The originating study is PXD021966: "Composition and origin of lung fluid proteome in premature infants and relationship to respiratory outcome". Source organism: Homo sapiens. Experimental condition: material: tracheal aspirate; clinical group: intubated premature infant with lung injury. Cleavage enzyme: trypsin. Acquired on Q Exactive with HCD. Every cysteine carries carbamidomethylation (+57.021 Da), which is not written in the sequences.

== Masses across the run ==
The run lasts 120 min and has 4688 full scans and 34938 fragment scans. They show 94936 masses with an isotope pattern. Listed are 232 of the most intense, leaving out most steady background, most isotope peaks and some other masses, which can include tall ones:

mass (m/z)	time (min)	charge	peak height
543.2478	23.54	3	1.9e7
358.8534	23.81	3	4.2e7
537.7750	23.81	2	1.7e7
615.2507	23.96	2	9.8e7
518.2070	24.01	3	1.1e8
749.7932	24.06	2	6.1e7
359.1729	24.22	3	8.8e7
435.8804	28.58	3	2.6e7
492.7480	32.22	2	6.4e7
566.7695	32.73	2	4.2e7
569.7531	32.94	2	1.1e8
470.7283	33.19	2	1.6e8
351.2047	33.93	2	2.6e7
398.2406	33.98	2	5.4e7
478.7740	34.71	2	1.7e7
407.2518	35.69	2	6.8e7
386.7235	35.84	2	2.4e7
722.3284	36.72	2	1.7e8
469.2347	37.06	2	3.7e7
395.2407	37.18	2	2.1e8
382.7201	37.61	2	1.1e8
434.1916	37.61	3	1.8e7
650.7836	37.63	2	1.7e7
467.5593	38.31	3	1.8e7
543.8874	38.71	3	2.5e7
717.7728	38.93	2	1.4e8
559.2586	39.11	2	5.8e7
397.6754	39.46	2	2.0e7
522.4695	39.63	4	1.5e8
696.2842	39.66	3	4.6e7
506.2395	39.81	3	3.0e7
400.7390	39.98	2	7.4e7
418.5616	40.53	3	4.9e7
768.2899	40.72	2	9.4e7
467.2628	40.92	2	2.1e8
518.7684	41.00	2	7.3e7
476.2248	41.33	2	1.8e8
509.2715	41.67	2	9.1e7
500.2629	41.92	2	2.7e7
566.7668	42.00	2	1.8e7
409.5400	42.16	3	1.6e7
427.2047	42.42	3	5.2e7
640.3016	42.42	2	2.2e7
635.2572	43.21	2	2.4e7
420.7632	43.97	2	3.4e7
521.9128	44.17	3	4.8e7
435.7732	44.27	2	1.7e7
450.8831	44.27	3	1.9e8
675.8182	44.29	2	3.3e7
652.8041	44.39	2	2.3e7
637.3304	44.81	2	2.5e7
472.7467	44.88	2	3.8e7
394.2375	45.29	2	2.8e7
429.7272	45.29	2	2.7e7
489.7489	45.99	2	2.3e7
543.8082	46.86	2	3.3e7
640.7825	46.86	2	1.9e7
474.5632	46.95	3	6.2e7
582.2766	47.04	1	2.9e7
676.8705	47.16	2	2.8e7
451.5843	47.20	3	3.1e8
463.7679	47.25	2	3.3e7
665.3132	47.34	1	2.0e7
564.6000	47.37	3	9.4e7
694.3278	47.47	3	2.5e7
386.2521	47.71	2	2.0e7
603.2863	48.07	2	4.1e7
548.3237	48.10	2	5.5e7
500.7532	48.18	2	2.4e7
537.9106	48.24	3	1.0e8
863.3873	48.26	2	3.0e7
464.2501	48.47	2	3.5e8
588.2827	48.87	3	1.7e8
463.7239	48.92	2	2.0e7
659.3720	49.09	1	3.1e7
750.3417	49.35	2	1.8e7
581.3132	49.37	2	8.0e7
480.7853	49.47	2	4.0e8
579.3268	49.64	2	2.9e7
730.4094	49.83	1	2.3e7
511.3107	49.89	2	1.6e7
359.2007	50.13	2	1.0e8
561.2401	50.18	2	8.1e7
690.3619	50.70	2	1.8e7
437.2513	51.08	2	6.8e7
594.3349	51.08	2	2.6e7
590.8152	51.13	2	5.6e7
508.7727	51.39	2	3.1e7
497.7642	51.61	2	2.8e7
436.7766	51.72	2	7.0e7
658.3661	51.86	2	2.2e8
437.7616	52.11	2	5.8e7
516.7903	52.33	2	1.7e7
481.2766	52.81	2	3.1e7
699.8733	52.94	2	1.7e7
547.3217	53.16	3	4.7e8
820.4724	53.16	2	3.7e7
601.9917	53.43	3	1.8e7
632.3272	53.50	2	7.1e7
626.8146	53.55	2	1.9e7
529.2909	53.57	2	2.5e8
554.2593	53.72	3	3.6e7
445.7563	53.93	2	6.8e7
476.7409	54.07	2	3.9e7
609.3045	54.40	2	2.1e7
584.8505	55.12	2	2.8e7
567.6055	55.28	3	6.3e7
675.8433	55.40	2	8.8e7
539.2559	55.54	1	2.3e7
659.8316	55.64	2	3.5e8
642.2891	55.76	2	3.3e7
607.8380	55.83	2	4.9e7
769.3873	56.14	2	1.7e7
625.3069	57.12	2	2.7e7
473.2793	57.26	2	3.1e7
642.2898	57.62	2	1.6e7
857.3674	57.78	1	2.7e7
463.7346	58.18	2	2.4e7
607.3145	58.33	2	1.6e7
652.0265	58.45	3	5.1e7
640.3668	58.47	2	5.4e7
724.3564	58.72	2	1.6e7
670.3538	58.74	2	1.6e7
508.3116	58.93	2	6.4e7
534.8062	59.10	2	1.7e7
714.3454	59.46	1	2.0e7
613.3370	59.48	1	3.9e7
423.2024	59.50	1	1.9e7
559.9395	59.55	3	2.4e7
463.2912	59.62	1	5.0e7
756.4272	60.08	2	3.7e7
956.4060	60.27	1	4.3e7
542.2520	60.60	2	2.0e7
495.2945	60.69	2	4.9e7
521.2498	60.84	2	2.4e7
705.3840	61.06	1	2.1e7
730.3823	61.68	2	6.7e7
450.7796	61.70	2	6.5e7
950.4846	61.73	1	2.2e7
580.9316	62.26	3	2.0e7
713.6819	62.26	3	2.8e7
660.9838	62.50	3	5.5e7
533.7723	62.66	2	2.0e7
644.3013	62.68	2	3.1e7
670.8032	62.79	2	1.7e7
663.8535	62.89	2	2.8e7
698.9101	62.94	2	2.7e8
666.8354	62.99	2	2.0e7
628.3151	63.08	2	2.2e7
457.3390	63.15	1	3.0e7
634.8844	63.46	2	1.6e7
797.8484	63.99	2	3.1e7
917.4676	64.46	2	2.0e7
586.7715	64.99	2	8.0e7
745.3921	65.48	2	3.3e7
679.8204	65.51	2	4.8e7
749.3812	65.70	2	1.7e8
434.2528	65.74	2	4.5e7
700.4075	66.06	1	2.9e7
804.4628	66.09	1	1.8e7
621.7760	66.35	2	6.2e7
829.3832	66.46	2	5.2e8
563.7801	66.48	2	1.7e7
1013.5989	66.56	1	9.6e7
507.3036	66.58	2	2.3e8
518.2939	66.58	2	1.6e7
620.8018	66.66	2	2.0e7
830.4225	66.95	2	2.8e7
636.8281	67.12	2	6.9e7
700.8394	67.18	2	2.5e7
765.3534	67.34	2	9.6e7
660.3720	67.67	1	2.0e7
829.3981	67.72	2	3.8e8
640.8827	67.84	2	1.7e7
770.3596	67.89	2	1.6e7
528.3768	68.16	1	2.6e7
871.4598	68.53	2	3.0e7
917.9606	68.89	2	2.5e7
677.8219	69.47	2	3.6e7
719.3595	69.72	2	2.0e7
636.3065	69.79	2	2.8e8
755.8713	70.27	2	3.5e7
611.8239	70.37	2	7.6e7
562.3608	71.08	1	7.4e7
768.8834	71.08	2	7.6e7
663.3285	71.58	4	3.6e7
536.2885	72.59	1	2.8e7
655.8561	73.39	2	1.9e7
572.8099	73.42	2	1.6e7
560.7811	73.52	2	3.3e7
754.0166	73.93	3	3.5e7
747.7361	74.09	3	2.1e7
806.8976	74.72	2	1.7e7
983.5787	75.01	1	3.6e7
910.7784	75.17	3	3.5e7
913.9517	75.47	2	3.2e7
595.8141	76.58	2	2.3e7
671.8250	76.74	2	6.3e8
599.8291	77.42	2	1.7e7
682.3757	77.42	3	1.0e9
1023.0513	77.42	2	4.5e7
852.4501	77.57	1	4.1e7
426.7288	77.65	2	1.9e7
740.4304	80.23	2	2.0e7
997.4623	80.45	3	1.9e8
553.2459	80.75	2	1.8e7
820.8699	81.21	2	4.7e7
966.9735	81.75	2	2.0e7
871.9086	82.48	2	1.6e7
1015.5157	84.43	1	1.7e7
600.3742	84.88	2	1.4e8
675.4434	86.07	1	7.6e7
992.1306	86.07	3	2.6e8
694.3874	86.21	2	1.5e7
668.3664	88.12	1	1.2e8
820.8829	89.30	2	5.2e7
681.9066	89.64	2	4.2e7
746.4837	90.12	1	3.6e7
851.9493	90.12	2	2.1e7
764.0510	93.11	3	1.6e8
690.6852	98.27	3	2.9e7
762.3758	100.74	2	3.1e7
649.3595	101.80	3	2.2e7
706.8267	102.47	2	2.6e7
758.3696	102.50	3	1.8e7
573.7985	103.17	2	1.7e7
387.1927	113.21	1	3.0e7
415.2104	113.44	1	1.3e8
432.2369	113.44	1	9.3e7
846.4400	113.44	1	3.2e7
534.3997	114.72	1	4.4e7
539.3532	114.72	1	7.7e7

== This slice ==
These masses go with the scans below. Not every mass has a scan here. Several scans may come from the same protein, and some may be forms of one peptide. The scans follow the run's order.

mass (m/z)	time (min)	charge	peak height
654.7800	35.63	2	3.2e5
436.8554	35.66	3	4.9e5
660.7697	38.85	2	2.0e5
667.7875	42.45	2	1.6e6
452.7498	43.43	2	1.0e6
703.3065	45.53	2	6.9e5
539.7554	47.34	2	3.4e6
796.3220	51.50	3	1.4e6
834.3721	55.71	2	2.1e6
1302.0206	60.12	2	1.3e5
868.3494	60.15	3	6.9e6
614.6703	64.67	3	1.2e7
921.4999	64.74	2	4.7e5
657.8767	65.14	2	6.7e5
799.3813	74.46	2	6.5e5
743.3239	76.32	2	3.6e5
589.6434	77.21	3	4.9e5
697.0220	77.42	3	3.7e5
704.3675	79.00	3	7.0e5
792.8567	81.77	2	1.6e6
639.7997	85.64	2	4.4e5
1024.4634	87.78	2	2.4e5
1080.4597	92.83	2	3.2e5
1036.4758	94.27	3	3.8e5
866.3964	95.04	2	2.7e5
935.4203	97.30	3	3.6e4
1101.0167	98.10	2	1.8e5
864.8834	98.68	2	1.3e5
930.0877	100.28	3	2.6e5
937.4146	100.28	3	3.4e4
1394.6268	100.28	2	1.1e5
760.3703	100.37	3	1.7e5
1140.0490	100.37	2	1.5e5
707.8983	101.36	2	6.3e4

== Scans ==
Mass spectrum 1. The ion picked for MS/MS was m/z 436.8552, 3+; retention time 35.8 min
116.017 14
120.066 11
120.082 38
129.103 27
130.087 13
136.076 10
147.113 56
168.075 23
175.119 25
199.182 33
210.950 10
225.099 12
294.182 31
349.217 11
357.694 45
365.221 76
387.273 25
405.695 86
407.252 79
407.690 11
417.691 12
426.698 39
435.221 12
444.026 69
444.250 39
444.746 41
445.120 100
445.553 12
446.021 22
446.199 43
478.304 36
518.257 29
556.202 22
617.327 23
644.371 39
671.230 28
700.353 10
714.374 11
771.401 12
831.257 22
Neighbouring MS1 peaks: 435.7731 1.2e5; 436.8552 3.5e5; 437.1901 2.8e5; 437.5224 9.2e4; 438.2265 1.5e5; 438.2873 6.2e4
Proposed sequence: SHSEDDCLAFK
Match probability: 0.99
Also possible: none
Protein: Complement C3 (C3, P01024)
Matched peaks: 120.082 [Imm-F], 129.103 [y1-H2O], 130.087 [y1-NH3], 147.113 [y1], 225.099 [b2], 294.182 [y2], 365.221 [y3], 478.304 [y4], 556.202 [b5], 671.230 [b6], 831.257 [b7]

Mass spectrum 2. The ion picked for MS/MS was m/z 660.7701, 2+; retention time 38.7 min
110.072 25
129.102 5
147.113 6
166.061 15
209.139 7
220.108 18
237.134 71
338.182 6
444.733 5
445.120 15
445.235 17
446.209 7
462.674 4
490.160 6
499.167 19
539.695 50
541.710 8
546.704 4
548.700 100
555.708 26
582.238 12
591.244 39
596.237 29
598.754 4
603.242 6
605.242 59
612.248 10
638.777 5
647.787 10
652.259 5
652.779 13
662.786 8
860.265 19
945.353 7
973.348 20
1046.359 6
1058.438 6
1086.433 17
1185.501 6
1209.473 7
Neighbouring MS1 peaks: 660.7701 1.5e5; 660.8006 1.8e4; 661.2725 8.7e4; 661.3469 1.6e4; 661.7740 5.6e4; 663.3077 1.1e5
Proposed sequence: CAEENCFIQK and a sodium ion in place of a proton (+21.982 Da), position not fixed by the fragments
Match probability: 0.30
Also possible: none of these [0.70]
Protein: Complement C3 (C3, P01024), if the peptide is right
Matched peaks: 129.102 [y1-H2O], 147.113 [y1], 652.259 [p-NH3++], 1046.359 [b8]

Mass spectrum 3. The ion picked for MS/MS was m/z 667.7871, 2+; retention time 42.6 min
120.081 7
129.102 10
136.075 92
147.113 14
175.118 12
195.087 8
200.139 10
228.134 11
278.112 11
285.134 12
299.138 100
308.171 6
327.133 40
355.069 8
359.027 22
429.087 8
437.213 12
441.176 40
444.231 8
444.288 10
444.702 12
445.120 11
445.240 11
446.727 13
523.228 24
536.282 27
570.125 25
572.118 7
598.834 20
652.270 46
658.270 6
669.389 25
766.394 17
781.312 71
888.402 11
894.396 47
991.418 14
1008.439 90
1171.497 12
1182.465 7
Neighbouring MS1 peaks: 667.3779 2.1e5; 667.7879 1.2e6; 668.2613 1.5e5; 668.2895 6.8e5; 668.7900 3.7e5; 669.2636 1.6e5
Proposed sequence: YYNLEESCTR
Match probability: 0.99
Also possible: none
Protein: Complement C3 (C3, P01024)
Matched peaks: 136.075 [Imm-Y], 175.118 [y1], 200.139 [int(NL-CO)], 228.134 [int(NL)], 278.112 [int(YN)], 299.138 [a2], 327.133 [b2], 441.176 [b3], 523.228 [y4], 652.270 [y5], 781.312 [y6], 894.396 [y7], 991.418 [y8-NH3], 1008.439 [y8], 1171.497 [y9]

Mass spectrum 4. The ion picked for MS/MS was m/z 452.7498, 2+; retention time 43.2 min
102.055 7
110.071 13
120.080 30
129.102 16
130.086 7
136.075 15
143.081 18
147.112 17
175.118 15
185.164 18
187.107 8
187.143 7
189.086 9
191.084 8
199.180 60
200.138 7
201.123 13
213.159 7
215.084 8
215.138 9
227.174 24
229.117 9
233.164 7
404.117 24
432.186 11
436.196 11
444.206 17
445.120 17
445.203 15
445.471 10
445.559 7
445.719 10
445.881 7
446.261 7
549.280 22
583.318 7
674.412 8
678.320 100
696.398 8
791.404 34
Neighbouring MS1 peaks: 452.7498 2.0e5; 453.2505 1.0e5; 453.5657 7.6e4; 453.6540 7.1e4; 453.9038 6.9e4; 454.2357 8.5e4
Proposed sequence: ILEICTR
Match probability: 0.99
Also possible: none
Protein: Complement C3 (C3, P01024)
Matched peaks: 102.055 [Imm-E], 175.118 [y1], 199.180 [a2], 227.174 [b2], 436.196 [y3], 549.280 [y4], 678.320 [y5], 791.404 [y6]

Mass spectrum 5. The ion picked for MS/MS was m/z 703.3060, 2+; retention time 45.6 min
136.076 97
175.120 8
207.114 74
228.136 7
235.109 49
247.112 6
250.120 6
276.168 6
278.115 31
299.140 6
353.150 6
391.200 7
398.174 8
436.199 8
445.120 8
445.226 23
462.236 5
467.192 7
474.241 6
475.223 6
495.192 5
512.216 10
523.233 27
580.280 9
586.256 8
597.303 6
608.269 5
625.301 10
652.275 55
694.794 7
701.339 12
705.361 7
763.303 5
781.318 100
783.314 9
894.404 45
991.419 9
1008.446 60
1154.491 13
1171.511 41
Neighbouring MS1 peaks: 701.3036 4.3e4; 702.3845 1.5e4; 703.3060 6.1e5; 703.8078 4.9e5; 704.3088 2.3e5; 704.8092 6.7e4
Against scan 3, the neutral mass is about 71.04 Da heavier. Shared peaks include scan 3's y1, y4, y5, y6, y7, y8 and y9. Moved by the same mass: that scan's b2 to 398.174 (b3 here), b3 to 512.216 (b4 here).
Proposed sequence: AYYNLEESCTR
Match probability: 0.99
Also possible: none
Protein: Complement C3 (C3, P01024)
Matched peaks: 136.076 [Imm-Y], 175.120 [y1], 207.114 [a2], 228.136 [int(NL)], 235.109 [b2], 250.120 [int(YN-CO)], 276.168 [y2], 278.115 [int(YN)], 391.200 [int(YNL)], 398.174 [b3], 436.199 [y3], 495.192 [b4-NH3], 512.216 [b4], 523.233 [y4], 586.256 [y9++], 597.303 [a5], 608.269 [b5-NH3], 625.301 [b5], 652.275 [y5], 694.794 [p-NH3++], 763.303 [y6-H2O], 781.318 [y6], 894.404 [y7], 991.419 [y8-NH3], 1008.446 [y8], 1154.491 [y9-NH3], 1171.511 [y9]

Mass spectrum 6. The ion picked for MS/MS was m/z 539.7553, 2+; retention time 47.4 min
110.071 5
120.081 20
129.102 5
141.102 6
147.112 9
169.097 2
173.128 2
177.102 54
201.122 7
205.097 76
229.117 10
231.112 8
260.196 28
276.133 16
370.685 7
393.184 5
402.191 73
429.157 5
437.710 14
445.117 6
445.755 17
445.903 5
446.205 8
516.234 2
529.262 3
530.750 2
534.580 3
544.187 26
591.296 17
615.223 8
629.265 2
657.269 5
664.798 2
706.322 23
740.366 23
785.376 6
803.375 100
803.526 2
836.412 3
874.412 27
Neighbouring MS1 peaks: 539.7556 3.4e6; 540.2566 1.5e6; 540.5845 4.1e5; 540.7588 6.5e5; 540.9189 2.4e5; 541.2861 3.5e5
Proposed sequence: GFAPDTDDLK
Match probability: 0.99
Also possible: none
Protein: Complement C3 (C3, P01024)
Matched peaks: 120.081 [Imm-F], 129.102 [y1-H2O], 141.102 [int(AP-CO)], 147.112 [y1], 169.097 [int(AP)], 177.102 [a2], 201.122 [int(DL-CO)], 205.097 [b2], 229.117 [int(DL)], 260.196 [y2], 276.133 [b3], 393.184 [y7-H2O++], 402.191 [y7++], 429.157 [int(PDTD)], 437.710 [y8++], 530.750 [p-H2O++], 544.187 [int(PDTDD)], 591.296 [y5], 657.269 [int(PDTDDL)], 706.322 [y6], 803.375 [y7], 874.412 [y8]

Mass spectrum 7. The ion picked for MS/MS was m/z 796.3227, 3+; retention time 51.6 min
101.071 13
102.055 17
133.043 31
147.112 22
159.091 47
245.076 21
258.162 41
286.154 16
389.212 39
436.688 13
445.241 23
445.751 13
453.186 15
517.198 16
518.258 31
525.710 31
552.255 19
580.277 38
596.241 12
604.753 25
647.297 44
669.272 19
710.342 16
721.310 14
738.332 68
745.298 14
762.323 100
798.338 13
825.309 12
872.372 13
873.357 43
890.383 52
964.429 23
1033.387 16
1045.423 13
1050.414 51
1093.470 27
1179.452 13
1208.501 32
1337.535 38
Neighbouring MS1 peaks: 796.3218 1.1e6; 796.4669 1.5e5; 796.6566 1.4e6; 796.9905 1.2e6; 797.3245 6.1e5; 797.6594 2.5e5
Proposed sequence: WVEHWPEEDECQDEENQK
Match probability: 0.99
Also possible: none
Protein: Complement C3 (C3, P01024)
Matched peaks: 101.071 [Imm-Q], 102.055 [Imm-E], 133.043 [Imm-C(cam)], 147.112 [y1], 159.091 [Imm-W], 245.076 [int(ED)], 258.162 [a2], 286.154 [b2], 389.212 [y3], 436.688 [y7-H2O++], 453.186 [int(EHW)], 517.198 [y8-NH3++], 518.258 [y4], 525.710 [y8++], 552.255 [b4], 604.753 [b9++], 647.297 [y5], 669.272 [b10++], 710.342 [a5], 738.332 [b5], 745.298 [y6-NH3], 762.323 [y6], 825.309 [y13++], 872.372 [y7-H2O], 873.357 [y7-NH3], 890.383 [y7], 964.429 [b7], 1033.387 [y8-NH3], 1050.414 [y8], 1093.470 [b8], 1179.452 [y9], 1208.501 [b9], 1337.535 [b10]

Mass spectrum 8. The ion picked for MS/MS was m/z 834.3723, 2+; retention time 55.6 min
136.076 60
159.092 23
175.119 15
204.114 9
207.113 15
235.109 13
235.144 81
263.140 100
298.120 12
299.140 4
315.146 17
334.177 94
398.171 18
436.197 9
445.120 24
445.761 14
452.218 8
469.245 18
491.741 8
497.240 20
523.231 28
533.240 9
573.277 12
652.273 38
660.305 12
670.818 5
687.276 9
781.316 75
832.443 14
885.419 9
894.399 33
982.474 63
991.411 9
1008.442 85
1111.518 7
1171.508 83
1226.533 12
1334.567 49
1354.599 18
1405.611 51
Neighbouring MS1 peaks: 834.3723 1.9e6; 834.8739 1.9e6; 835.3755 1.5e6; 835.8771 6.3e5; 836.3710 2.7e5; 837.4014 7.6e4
Relative to scan 5, the neutral mass is about 262.13 Da heavier. The peaks in common include scan 5's y1, y3, y4, y5, y6, y7, y8 and y9. Moved by the same mass: that scan's b2 to 497.240 (b4 here), b3 to 660.305 (b5 here).
Proposed sequence: VYAYYNLEESCTR
Match probability: 0.99
Also possible: none
Protein: Complement C3 (C3, P01024)
Matched peaks: 136.076 [Imm-Y], 175.119 [y1], 207.113 [int(YA-CO)], 235.109 [int(YA)], 235.144 [a2], 263.140 [b2], 334.177 [b3], 398.171 [int(YAY)], 436.197 [y3], 469.245 [a4], 497.240 [b4], 523.231 [y4], 652.273 [y5], 660.305 [b5], 781.316 [y6], 894.399 [y7], 991.411 [y8-NH3], 1008.442 [y8], 1171.508 [y9], 1334.567 [y10], 1405.611 [y11]

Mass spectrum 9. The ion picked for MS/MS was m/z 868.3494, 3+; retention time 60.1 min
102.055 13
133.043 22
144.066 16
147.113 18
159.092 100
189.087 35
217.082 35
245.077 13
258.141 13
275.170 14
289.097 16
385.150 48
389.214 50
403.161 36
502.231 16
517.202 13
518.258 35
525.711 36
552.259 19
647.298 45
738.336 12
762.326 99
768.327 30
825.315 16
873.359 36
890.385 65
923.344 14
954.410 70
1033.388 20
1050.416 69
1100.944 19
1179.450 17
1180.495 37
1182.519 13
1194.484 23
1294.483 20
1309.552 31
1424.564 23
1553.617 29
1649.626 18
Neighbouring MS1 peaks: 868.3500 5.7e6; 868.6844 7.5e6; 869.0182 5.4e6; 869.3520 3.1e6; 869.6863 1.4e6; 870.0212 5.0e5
Compared with scan 7, this peptide measures about 216.08 Da heavier. The peaks in common include scan 7's y4, y5, y6, y7, y8, y8++, y9 and y13++. Shifted by that mass: scan 7's b2 to 502.231 (b4 here), b4 to 768.327 (b6 here), b5 to 954.410 (b7 here), b7 to 1180.495 (b9 here), b8 to 1309.552 (b10 here).
Proposed sequence: DTWVEHWPEEDECQDEENQK
Match probability: 0.99
Also possible: none
Protein: Complement C3 (C3, P01024)
Matched peaks: 102.055 [Imm-E], 133.043 [Imm-C(cam)], 147.113 [y1], 159.092 [Imm-W], 189.087 [a2], 217.082 [b2], 245.077 [int(ED)], 258.141 [y2-NH3], 275.170 [y2], 289.097 [int(CQ)], 385.150 [b3-H2O], 389.214 [y3], 403.161 [b3], 502.231 [b4], 517.202 [y8-NH3++], 518.258 [y4], 525.711 [y8++], 552.259 [int(WVEH)], 647.298 [y5], 762.326 [y6], 768.327 [b6], 825.315 [y13++], 873.359 [y7-NH3], 890.385 [y7], 954.410 [b7], 1033.388 [y8-NH3], 1050.416 [y8], 1100.944 [y17++], 1179.450 [y9], 1180.495 [b9], 1294.483 [y10], 1309.552 [b10], 1424.564 [b11], 1553.617 [b12], 1649.626 [y13]

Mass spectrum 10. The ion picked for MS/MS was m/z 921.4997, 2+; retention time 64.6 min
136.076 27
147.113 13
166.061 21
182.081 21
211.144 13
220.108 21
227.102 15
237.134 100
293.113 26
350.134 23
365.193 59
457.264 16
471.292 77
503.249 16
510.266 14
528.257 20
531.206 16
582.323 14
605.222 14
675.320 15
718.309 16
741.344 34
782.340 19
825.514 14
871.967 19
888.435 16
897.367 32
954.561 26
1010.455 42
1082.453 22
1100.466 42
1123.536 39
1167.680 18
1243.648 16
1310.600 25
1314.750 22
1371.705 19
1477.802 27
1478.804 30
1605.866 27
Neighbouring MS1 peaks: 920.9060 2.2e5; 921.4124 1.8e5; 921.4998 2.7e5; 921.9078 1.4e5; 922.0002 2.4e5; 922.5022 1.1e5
Proposed sequence: VHQYFNVELIQPGAVK
Match probability: 0.99
Also possible: none
Protein: Complement C3 (C3, P01024)
Matched peaks: 136.076 [Imm-Y], 147.113 [y1], 237.134 [b2], 365.193 [b3], 471.292 [y5], 528.257 [b4], 582.323 [y6-NH3], 675.320 [b5], 825.514 [y8], 871.967 [y15++], 888.435 [b7], 954.561 [y9], 1167.680 [y11], 1243.648 [b10], 1314.750 [y12], 1371.705 [b11], 1477.802 [y13], 1478.804 [y13 13C], 1605.866 [y14]

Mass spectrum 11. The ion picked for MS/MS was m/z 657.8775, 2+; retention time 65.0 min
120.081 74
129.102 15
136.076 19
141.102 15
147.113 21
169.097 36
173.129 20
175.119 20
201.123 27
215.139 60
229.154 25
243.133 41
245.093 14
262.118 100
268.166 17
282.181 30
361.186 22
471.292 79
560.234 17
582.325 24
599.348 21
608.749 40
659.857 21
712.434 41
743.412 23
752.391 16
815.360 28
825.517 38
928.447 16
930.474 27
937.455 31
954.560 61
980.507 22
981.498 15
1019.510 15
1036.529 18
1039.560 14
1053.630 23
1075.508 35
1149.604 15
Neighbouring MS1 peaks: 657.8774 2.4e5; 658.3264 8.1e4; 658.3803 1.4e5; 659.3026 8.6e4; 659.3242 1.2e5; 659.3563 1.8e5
Relative to scan 10, this peptide measures about 527.24 Da lighter. The peaks in common include that scan's y1, y5, y8 and y9. Shifted by that mass: that scan's b7 to 361.186 (b3 here).
Proposed sequence: FNVELIQPGAVK
Match probability: 0.99
Also possible: none
Protein: Complement C3 (C3, P01024)
Matched peaks: 120.081 [Imm-F], 129.102 [y1-H2O], 147.113 [y1], 215.139 [int(EL-CO)], 229.154 [y2-NH3], 243.133 [int(EL)], 245.093 [b2-NH3], 262.118 [b2], 361.186 [b3], 471.292 [y5], 582.325 [y6-NH3], 599.348 [y6], 712.434 [y7], 825.517 [y8], 954.560 [y9], 981.498 [b9-NH3], 1053.630 [y10]

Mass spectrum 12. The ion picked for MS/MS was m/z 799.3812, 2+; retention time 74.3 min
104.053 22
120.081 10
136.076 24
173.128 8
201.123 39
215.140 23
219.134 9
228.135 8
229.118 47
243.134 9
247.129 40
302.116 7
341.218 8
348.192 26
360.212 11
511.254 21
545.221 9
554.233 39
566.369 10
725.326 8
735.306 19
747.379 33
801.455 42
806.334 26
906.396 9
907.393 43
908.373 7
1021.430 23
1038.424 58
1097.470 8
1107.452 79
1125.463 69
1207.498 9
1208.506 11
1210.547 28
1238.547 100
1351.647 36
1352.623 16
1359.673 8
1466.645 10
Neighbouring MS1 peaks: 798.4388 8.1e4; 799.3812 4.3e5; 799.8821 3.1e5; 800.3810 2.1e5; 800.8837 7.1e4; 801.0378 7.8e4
Proposed sequence: YRGDQDATMSILDI
Match probability: 0.99
Also possible: none
Protein: Complement C3 (C3, P01024)
Matched peaks: 104.053 [Imm-M], 136.076 [Imm-Y], 173.128 [int(SI-CO)], 201.123 [int(SI)], 229.118 [y2-H2O], 247.129 [y2], 360.212 [y3], 554.233 [b10-H2O++], 725.326 [b13-NH3++], 735.306 [b6], 806.334 [b7], 907.393 [b8], 1038.424 [b9], 1097.470 [a10], 1107.452 [b10-H2O], 1125.463 [b10], 1210.547 [a11], 1238.547 [b11], 1351.647 [b12], 1466.645 [b13]

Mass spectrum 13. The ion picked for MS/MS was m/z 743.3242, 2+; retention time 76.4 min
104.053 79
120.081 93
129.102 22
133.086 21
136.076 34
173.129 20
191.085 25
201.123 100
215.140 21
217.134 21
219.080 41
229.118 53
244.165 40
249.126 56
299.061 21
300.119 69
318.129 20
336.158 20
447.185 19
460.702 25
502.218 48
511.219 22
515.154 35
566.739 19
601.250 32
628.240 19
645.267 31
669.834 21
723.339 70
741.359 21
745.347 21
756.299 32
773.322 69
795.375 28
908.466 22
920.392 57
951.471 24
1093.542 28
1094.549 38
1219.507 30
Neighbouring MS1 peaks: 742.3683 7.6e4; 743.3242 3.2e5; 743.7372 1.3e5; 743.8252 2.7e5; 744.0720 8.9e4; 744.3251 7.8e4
Proposed sequence: QCQDLGAFTESMV
Match probability: 0.90
Also possible: none
Protein: Complement C3 (C3, P01024)
Matched peaks: 104.053 [Imm-M], 120.081 [Imm-F], 249.126 [y2], 300.119 [int(TES-H2O)], 318.129 [int(TES)], 336.158 [y3], 447.185 [y4-H2O], 515.154 [b4-NH3], 628.240 [b5-NH3], 645.267 [b5], 756.299 [b7-NH3], 773.322 [b7], 920.392 [b8], 1219.507 [b11-H2O]

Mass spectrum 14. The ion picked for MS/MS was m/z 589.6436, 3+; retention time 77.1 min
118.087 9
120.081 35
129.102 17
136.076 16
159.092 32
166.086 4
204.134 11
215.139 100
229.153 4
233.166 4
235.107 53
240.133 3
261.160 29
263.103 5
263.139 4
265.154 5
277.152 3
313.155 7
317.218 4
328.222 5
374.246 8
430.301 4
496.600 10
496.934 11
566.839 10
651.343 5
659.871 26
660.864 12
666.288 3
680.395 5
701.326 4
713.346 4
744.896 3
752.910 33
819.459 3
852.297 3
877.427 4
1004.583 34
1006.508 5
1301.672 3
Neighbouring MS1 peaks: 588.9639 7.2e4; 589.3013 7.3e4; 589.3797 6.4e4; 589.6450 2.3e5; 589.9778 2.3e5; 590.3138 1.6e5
Proposed sequence: DFWGEKPNLSYIIGK
Match probability: 0.99
Also possible: none
Protein: Complement C3 (C3, P01024)
Matched peaks: 120.081 [Imm-F], 129.102 [y1-H2O], 136.076 [Imm-Y], 159.092 [Imm-W], 204.134 [y2], 235.107 [a2], 263.103 [b2], 277.152 [int(YI)], 317.218 [y3], 430.301 [y4], 566.839 [y10++], 659.871 [y12++], 680.395 [y6], 752.910 [y13++], 1004.583 [y9]

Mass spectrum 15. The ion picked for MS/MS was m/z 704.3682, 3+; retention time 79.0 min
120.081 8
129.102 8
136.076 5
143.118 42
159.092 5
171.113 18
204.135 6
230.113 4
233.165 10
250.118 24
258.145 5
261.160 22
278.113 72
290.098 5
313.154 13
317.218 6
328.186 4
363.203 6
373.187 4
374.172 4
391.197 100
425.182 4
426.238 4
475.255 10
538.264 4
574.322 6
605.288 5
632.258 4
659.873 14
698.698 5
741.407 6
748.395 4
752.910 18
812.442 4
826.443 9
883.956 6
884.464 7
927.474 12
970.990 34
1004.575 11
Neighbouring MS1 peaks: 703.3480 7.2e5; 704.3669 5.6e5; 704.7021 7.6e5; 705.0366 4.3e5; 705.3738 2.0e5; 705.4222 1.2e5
Against scan 14, this peptide measures about 344.17 Da heavier. Shared peaks include scan 14's y2, y3, y9, y12++ and y13++.
Proposed sequence: GLSSDFWGEKPNLSYIIGK
Match probability: 0.99
Also possible: none
Protein: Complement C3 (C3, P01024)
Matched peaks: 120.081 [Imm-F], 129.102 [y1-H2O], 136.076 [Imm-Y], 143.118 [a2], 159.092 [Imm-W], 171.113 [b2], 204.135 [y2], 258.145 [b3], 290.098 [int(SSD)], 317.218 [y3], 659.873 [y12++], 752.910 [y13++], 826.443 [y14++], 883.956 [y15++], 884.464 [y15++ 13C], 927.474 [y16++], 970.990 [y17++], 1004.575 [y9]

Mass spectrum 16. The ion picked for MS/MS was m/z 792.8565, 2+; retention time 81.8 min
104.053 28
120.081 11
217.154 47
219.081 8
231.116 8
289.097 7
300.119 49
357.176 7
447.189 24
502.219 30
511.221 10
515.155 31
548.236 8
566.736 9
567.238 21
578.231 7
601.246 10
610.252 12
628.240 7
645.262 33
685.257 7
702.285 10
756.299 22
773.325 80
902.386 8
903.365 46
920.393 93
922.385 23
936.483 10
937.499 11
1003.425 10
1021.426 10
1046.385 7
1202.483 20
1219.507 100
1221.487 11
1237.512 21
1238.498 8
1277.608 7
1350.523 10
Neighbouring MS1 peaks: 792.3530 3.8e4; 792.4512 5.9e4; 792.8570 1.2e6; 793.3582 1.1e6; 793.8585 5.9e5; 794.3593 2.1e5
Relative to scan 13, this peptide measures about 99.06 Da heavier. Recurring here: that scan's b5, b7 and b8.
Proposed sequence: QCQDLGAFTESMVV
Match probability: 0.99
Also possible: none
Protein: Complement C3 (C3, P01024)
Matched peaks: 104.053 [Imm-M], 120.081 [Imm-F], 217.154 [y2], 219.081 [int(SM)], 231.116 [int(MV)], 289.097 [b2], 357.176 [int(QDL)], 447.189 [int(ESMV)], 515.155 [b4-NH3], 628.240 [b5-NH3], 645.262 [b5], 685.257 [b6-NH3], 702.285 [b6], 756.299 [b7-NH3], 773.325 [b7], 902.386 [b8-H2O], 903.365 [b8-NH3], 920.393 [b8], 1003.425 [b9-H2O], 1021.426 [b9], 1219.507 [b11-H2O], 1237.512 [b11], 1350.523 [b12-H2O]

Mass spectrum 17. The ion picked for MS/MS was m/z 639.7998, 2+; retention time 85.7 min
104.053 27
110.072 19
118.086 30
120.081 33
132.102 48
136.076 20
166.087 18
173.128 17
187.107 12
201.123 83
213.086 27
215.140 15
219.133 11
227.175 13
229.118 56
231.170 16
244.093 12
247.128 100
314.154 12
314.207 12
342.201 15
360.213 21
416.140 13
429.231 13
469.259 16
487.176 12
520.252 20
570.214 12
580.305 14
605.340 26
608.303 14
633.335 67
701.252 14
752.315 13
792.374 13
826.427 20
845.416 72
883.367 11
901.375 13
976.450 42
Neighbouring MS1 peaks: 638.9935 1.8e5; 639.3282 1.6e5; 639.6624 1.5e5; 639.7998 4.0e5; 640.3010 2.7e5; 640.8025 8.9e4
Against scan 12, the neutral mass is about 319.16 Da lighter. Shared peaks include that scan's y2 and y3. Shifted by that mass: scan 12's b6 to 416.140 (b4 here), b7 to 487.176 (b5 here).
Proposed sequence: GDQDATMSILDI
Match probability: 0.90
Also possible: none
Protein: Complement C3 (C3, P01024)
Matched peaks: 104.053 [Imm-M], 132.102 [y1], 229.118 [y2-H2O], 247.128 [y2], 314.207 [int(SIL)], 342.201 [y3-H2O], 360.213 [y3], 416.140 [b4], 429.231 [int(SILD)], 487.176 [b5], 570.214 [b6-H2O], 701.252 [b7-H2O], 901.375 [b9-H2O]

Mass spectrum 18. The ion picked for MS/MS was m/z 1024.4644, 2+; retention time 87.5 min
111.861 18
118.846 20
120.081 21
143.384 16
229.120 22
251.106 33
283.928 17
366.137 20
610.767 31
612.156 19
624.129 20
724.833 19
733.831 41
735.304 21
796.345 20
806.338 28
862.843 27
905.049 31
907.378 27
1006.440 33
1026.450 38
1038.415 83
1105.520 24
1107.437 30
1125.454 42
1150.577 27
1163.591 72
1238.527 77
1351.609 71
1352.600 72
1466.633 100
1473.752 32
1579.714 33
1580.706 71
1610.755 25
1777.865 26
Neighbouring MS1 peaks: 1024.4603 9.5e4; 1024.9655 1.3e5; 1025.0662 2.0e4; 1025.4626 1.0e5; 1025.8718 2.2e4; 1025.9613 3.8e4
Relative to scan 12, the neutral mass is about 450.17 Da heavier. Shared peaks include that scan's b6, b7, b8, b9, b10, b11 and b13.
Proposed sequence: YRGDQDATMSILDISMMT
Match probability: 0.99
Also possible: none
Protein: Complement C3 (C3, P01024)
Matched peaks: 251.106 [y2], 610.767 [b11-H2O++], 724.833 [b13-H2O++], 733.831 [b13++], 735.304 [b6], 806.338 [b7], 907.378 [b8], 1038.415 [b9], 1107.437 [b10-H2O], 1125.454 [b10], 1238.527 [b11], 1351.609 [b12], 1466.633 [b13], 1579.714 [b14]

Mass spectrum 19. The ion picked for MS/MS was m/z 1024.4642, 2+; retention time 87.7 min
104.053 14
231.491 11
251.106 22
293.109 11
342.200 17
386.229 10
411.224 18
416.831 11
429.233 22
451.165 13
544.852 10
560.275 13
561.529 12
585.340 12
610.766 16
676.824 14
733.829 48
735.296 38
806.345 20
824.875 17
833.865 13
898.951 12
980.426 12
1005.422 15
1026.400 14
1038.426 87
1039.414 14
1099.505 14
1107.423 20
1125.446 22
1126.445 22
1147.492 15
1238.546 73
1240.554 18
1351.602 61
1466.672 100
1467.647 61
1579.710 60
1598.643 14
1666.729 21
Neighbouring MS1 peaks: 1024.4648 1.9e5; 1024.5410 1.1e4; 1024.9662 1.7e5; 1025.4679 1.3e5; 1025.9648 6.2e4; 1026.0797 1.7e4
Same precursor as scan 18 and at about the same time. Shared peaks include scan 18's b6, b7, b9, b10, b11, b13++ and y2.
Proposed sequence: YRGDQDATMSILDISMMT
Match probability: 0.90
Also possible: none
Protein: Complement C3 (C3, P01024)
Matched peaks: 104.053 [Imm-M], 251.106 [y2], 342.200 [int(ILD)], 429.233 [int(SILD)], 451.165 [y4-H2O], 610.766 [b11-H2O++], 733.829 [b13++], 735.296 [b6], 806.345 [b7], 824.875 [b15-H2O++], 1038.426 [b9], 1125.446 [b10], 1126.445 [b10 13C], 1238.546 [b11], 1466.672 [b13]

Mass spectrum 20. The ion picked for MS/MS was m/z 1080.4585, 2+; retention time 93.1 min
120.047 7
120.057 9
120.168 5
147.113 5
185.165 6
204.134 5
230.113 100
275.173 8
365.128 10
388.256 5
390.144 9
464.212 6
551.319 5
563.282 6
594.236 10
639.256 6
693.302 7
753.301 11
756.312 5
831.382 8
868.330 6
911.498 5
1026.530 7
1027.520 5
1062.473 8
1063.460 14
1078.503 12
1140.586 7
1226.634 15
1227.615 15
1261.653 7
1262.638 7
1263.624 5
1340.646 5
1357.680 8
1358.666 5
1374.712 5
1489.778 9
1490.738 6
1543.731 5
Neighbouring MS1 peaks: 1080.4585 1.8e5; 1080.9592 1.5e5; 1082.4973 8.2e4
Proposed sequence: QCQDLGAFTESMVVFGCPN
Match probability: 0.60
Also possible: none of these [0.40]
Protein: Complement C3 (C3, P01024), if the peptide is right
Matched peaks: 230.113 [y2], 365.128 [int(FGC)], 390.144 [y3], 594.236 [y5], 693.302 [y6], 756.312 [b7-NH3]

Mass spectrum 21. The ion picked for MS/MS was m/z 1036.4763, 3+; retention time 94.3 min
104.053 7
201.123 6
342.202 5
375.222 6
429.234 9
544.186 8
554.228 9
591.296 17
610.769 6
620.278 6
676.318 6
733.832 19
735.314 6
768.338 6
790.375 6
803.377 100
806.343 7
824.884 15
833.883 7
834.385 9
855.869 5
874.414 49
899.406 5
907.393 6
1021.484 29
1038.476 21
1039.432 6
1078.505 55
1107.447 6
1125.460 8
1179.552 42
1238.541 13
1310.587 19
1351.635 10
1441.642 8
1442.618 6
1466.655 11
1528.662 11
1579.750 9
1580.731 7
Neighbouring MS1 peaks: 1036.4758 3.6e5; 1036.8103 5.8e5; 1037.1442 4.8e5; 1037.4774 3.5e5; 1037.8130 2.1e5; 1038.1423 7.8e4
Compared with scan 18, the neutral mass is about 1059.49 Da heavier. Shared peaks include scan 18's b6, b7, b8, b10, b11, b12, b13 and b13++. Shifted by that mass: that scan's y2 to 1310.587 (y12 here).
Proposed sequence: YRGDQDATMSILDISMMTGFAPDTDDLK
Match probability: 0.99
Also possible: none
Protein: Complement C3 (C3, P01024)
Matched peaks: 104.053 [Imm-M], 201.123 [int(SI)], 342.202 [int(ILD)], 375.222 [y3], 429.234 [int(SILD)], 544.186 [int(PDTDD)], 554.228 [b10-H2O++], 591.296 [y5], 610.769 [b11-H2O++], 620.278 [b5], 676.318 [b12++], 733.832 [b13++], 735.314 [b6], 790.375 [b14++], 803.377 [y7], 806.343 [b7], 824.884 [b15-H2O++], 833.883 [b15++], 834.385 [b15++ 13C], 874.414 [y8], 899.406 [b16++], 907.393 [b8], 1021.484 [y9], 1078.505 [y10], 1107.447 [b10-H2O], 1125.460 [b10], 1179.552 [y11], 1238.541 [b11], 1310.587 [y12], 1351.635 [b12], 1441.642 [y13], 1466.655 [b13], 1528.662 [y14], 1579.750 [b14]

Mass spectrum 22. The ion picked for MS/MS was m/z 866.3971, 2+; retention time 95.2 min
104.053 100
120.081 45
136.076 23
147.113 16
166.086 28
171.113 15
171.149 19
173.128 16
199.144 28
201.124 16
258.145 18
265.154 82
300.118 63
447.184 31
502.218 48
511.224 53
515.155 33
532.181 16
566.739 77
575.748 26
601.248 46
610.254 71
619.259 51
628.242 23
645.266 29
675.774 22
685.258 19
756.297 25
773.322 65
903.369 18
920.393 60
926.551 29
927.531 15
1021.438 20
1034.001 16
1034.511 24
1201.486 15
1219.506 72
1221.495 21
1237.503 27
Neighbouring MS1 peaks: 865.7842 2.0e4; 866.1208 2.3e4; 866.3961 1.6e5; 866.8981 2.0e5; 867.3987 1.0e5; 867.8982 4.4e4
Relative to scan 16, the neutral mass is about 147.08 Da heavier. Recurring here: scan 16's b5, b7, b8, b9 and b11.
Proposed sequence: QCQDLGAFTESMVVF
Match probability: 0.90
Also possible: none
Protein: Complement C3 (C3, P01024)
Matched peaks: 104.053 [Imm-M], 120.081 [Imm-F], 166.086 [y1], 171.113 [int(LG)], 171.149 [int(VV-CO)], 199.144 [int(VV)], 265.154 [y2], 515.155 [b4-NH3], 532.181 [b4], 628.242 [b5-NH3], 645.266 [b5], 685.258 [b6-NH3], 756.297 [b7-NH3], 773.322 [b7], 903.369 [b8-NH3], 920.393 [b8], 1021.438 [b9], 1219.506 [b11-H2O], 1237.503 [b11]

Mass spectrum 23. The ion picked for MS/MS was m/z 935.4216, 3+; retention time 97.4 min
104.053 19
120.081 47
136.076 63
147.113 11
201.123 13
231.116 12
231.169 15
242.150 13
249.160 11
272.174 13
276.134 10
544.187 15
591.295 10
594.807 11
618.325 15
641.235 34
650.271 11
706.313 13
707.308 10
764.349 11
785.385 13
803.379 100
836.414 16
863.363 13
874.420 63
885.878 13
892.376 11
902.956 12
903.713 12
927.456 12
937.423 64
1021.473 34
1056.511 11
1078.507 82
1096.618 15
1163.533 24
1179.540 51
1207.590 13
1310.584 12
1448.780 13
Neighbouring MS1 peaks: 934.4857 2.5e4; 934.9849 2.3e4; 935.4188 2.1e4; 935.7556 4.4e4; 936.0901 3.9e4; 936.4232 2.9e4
Against scan 21, this peptide measures about 303.16 Da lighter. Shared peaks include scan 21's y5, y7, y8, y9, y10, y11 and y12.
Proposed sequence: GDQDATM[Oxidation]SILDISMMTGFAPDTDDLK
Match probability: 0.50
Also possible: GDQDATMSILDISM[Oxidation]MTGFAPDTDDLK [0.35]; none of these [0.15]
Protein: Complement C3 (C3, P01024)
Matched peaks, assuming the first: 104.053 [Imm-M], 120.081 [Imm-F], 147.113 [y1], 201.123 [int(SI)], 276.134 [int(GFA)], 544.187 [int(PDTDD)], 591.295 [y5], 706.313 [y6], 803.379 [y7], 874.420 [y8], 1021.473 [y9], 1078.507 [y10], 1179.540 [y11], 1310.584 [y12]

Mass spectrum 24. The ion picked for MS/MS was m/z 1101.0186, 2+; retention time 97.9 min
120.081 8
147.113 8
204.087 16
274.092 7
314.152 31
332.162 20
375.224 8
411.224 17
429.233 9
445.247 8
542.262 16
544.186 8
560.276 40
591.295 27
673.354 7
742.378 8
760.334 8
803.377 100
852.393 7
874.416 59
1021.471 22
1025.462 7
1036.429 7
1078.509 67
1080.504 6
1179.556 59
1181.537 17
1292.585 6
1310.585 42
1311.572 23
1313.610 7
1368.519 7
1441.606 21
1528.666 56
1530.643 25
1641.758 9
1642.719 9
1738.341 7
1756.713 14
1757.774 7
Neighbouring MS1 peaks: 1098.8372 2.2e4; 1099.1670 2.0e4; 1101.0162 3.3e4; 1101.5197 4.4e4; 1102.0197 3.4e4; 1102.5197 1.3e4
Compared with scan 21, the neutral mass is about 906.38 Da lighter. Recurring here: that scan's y5, y7, y8, y9, y10, y11, y12 and y14. Moved by the same mass: that scan's b11 to 332.162 (b3 here), b12 to 445.247 (b4 here), b13 to 560.276 (b5 here), b14 to 673.354 (b6 here).
Proposed sequence: MSILDISMMTGFAPDTDDLK
Match probability: 0.99
Also possible: none
Protein: Complement C3 (C3, P01024)
Matched peaks: 120.081 [Imm-F], 147.113 [y1], 314.152 [b3-H2O], 332.162 [b3], 375.224 [y3], 429.233 [int(SILD)], 445.247 [b4], 542.262 [b5-H2O], 544.186 [int(PDTDD)], 560.276 [b5], 591.295 [y5], 673.354 [b6], 742.378 [b7-H2O], 803.377 [y7], 874.416 [y8], 1021.471 [y9], 1078.509 [y10], 1179.556 [y11], 1292.585 [y12-H2O], 1310.585 [y12], 1441.606 [y13], 1528.666 [y14], 1641.758 [y15]

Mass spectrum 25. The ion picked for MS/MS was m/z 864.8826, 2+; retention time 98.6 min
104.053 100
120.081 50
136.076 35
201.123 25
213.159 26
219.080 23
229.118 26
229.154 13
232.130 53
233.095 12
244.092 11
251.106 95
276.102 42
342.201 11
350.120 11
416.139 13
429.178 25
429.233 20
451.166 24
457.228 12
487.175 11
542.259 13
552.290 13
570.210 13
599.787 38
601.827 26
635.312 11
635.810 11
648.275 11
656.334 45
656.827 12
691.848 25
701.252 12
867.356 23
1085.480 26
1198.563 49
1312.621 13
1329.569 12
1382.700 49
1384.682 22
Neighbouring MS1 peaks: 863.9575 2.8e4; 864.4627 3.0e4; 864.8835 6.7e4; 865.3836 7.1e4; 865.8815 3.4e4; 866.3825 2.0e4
Compared with scan 19, the neutral mass is about 319.16 Da lighter. Recurring here: scan 19's y2. Shifted by that mass: that scan's b6 to 416.139 (b4 here), b7 to 487.175 (b5 here).
Proposed sequence: GDQDATMSILDISMMT
Match probability: 0.60
Also possible: none of these [0.40]
Protein: Complement C3 (C3, P01024), if the peptide is right
Matched peaks: 104.053 [Imm-M], 233.095 [y2-H2O], 251.106 [y2], 342.201 [int(ILD)], 350.120 [int(SMM)], 416.139 [b4], 429.233 [int(SILD)], 451.166 [y4-H2O], 487.175 [b5], 570.210 [b6-H2O], 701.252 [b7-H2O]

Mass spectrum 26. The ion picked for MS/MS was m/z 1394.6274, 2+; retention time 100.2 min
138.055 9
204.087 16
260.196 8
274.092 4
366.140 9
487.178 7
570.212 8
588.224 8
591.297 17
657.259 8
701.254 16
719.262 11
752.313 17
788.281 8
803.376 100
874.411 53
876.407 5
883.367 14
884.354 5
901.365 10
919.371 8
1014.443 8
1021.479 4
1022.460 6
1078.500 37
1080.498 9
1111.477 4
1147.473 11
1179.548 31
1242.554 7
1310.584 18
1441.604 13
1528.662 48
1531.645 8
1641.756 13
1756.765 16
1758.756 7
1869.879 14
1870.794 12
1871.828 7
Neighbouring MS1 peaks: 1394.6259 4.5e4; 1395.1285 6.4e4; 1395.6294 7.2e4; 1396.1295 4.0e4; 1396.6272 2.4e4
Against scan 21, the neutral mass is about 319.17 Da lighter. The peaks in common include that scan's y5, y7, y8, y9, y10, y11, y12 and y14. Shifted by that mass: scan 21's b7 to 487.178 (b5 here), b8 to 588.224 (b6 here), b11 to 919.371 (b9 here).
Proposed sequence: GDQDATMSILDISMMTGFAPDTDDLK
Match probability: 0.99
Also possible: none
Protein: Complement C3 (C3, P01024)
Matched peaks: 260.196 [y2], 487.178 [b5], 570.212 [b6-H2O], 588.224 [b6], 591.297 [y5], 701.254 [b7-H2O], 719.262 [b7], 788.281 [b8-H2O], 803.376 [y7], 874.411 [y8], 901.365 [b9-H2O], 919.371 [b9], 1014.443 [b10-H2O], 1021.479 [y9], 1078.500 [y10], 1179.548 [y11], 1242.554 [b12-H2O], 1310.584 [y12], 1528.662 [y14], 1641.756 [y15], 1756.765 [y16]

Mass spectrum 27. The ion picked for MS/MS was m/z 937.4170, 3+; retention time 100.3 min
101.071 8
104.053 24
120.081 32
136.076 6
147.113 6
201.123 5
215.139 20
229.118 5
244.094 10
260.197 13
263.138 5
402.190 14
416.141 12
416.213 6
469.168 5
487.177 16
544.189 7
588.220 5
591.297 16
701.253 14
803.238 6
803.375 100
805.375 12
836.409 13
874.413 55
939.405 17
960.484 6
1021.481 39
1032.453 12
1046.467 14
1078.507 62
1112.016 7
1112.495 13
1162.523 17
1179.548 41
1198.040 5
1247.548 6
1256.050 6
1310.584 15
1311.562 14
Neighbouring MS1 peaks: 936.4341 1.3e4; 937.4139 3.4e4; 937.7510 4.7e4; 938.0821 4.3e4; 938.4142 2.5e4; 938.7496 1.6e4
Against scan 26, this peptide measures about 21.99 Da heavier. Recurring here: scan 26's y2, y5, y7, y8, y9, y10, y11 and y12.
Proposed sequence: GDQDATMSILDISMMTGFAPDTDDLK, carrying a sodium ion in place of a proton (+21.982 Da) at an undetermined site
Match probability: 0.90
Also possible: none
Protein: Complement C3 (C3, P01024)
Matched peaks: 101.071 [Imm-Q], 104.053 [Imm-M], 120.081 [Imm-F], 147.113 [y1], 201.123 [int(SI)], 229.118 [int(DL)], 244.094 [int(DQ)], 260.197 [y2], 402.190 [y7++], 416.141 [b4], 469.168 [b5-H2O], 487.177 [b5], 544.189 [int(PDTDD)], 588.220 [b6], 591.297 [y5], 701.253 [b7-H2O], 803.375 [y7], 874.413 [y8], 1021.481 [y9], 1032.453 [b10], 1078.507 [y10], 1162.523 [y21++], 1179.548 [y11], 1198.040 [y22++], 1310.584 [y12]

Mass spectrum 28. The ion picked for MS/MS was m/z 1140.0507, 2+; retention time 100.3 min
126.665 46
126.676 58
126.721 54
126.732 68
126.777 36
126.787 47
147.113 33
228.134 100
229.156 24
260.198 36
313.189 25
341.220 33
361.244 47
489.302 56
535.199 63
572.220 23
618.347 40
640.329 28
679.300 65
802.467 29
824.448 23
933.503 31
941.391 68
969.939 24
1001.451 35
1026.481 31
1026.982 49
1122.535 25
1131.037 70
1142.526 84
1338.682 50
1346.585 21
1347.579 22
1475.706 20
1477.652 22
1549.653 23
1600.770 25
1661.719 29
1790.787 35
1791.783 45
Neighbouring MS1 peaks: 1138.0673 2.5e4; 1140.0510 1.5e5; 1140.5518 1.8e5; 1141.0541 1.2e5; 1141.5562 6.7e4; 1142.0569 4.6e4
Proposed sequence: VQLSNDFDEYIMAIEQTIK and a sodium ion in place of a proton (+21.982 Da), position not fixed by the fragments
Match probability: 0.90
Also possible: none
Protein: Complement C3 (C3, P01024)
Matched peaks: 147.113 [y1], 228.134 [b2], 260.198 [y2], 341.220 [b3], 361.244 [y3], 489.302 [y4], 618.347 [y5], 679.300 [b6], 802.467 [y7], 933.503 [y8], 941.391 [b8], 969.939 [y16++], 1026.481 [y17++], 1026.982 [y17++ 13C], 1131.037 [p-H2O++], 1338.682 [y11], 1346.585 [b11], 1347.579 [b11 13C], 1477.652 [b12], 1600.770 [y13], 1661.719 [b14], 1790.787 [b15], 1791.783 [b15 13C]

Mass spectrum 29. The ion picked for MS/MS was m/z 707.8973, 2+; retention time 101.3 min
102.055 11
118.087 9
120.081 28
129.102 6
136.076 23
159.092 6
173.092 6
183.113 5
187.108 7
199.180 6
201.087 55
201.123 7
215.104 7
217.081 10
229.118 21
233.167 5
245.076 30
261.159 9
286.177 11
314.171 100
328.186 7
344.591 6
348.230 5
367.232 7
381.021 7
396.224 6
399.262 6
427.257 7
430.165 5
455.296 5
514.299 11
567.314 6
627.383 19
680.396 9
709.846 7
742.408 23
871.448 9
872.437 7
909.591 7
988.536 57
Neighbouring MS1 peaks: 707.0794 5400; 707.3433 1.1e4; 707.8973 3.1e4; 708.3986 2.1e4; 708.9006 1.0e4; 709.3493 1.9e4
Proposed sequence: AEIIPGVLFIDEV
Match probability: 0.75
Also possible: none of these [0.25]
Protein: RuvB-like 2 (RUVBL2, Q9Y230), if the peptide is right
Matched peaks: 102.055 [Imm-E], 118.087 [y1], 120.081 [Imm-F], 173.092 [a2], 201.087 [b2], 217.081 [int(DE-CO)], 229.118 [y2-H2O], 233.167 [int(LF-CO)], 245.076 [int(DE)], 261.159 [int(LF)], 286.177 [a3], 314.171 [b3], 367.232 [int(IPGV)], 399.262 [a4], 427.257 [b4], 627.383 [int(PGVLFI)], 680.396 [b7], 988.536 [y9]

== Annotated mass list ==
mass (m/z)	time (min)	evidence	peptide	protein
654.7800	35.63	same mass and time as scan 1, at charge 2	SHSEDDCLAFK	C3
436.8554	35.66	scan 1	SHSEDDCLAFK	C3
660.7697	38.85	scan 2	CAEENCFIQK + a sodium ion in place of a proton (+21.982 Da) (site open) (only a guess)	C3, if the peptide is right
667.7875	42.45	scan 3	YYNLEESCTR	C3
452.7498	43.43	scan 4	ILEICTR	C3
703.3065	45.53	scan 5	AYYNLEESCTR	C3
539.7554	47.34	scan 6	GFAPDTDDLK	C3
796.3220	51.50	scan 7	WVEHWPEEDECQDEENQK	C3
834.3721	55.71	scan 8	VYAYYNLEESCTR	C3
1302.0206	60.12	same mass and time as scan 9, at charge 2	DTWVEHWPEEDECQDEENQK	C3
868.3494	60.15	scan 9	DTWVEHWPEEDECQDEENQK	C3
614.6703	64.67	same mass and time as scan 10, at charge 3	VHQYFNVELIQPGAVK	C3
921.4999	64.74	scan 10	VHQYFNVELIQPGAVK	C3
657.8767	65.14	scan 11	FNVELIQPGAVK	C3
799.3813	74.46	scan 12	YRGDQDATMSILDI	C3
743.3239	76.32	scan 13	QCQDLGAFTESMV	C3
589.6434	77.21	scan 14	DFWGEKPNLSYIIGK	C3
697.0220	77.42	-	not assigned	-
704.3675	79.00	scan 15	GLSSDFWGEKPNLSYIIGK	C3
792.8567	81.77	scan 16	QCQDLGAFTESMVV	C3
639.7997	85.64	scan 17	GDQDATMSILDI	C3
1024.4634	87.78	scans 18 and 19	YRGDQDATMSILDISMMT	C3
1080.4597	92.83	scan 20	QCQDLGAFTESMVVFGCPN (uncertain)	C3, if the peptide is right
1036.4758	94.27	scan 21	YRGDQDATMSILDISMMTGFAPDTDDLK	C3
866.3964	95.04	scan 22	QCQDLGAFTESMVVF	C3
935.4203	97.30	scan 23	GDQDATM[Oxidation]SILDISMMTGFAPDTDDLK (site uncertain)	C3
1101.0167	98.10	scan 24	MSILDISMMTGFAPDTDDLK	C3
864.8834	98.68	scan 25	GDQDATMSILDISMMT (uncertain)	C3, if the peptide is right
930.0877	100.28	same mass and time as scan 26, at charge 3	GDQDATMSILDISMMTGFAPDTDDLK	C3
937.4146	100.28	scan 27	GDQDATMSILDISMMTGFAPDTDDLK + a sodium ion in place of a proton (+21.982 Da) (site open)	C3
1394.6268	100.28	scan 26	GDQDATMSILDISMMTGFAPDTDDLK	C3
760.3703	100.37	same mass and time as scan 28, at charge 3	VQLSNDFDEYIMAIEQTIK with a sodium ion in place of a proton (+21.982 Da) (unlocalised)	C3
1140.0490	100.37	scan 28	VQLSNDFDEYIMAIEQTIK with a sodium ion in place of a proton (+21.982 Da) (unlocalised)	C3
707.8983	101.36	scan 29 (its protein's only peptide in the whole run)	AEIIPGVLFIDEV (uncertain)	RUVBL2, if the peptide is right (rests on one peptide)

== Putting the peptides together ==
- Scans 1, 3, 4, 5, 6, 7, 8, 9, 10, 11, 12, 13, 14, 15, 16, 17, 18, 19, 21, 22, 23, 24, 26, 27 and 28: 22 peptides of Complement C3 (C3, P01024). These scans cover residues 1385-1419, 1452-1491, 1552-1570 and 1606-1659 of its 1663 residues. Scans 2, 20 and 25 may belong here too.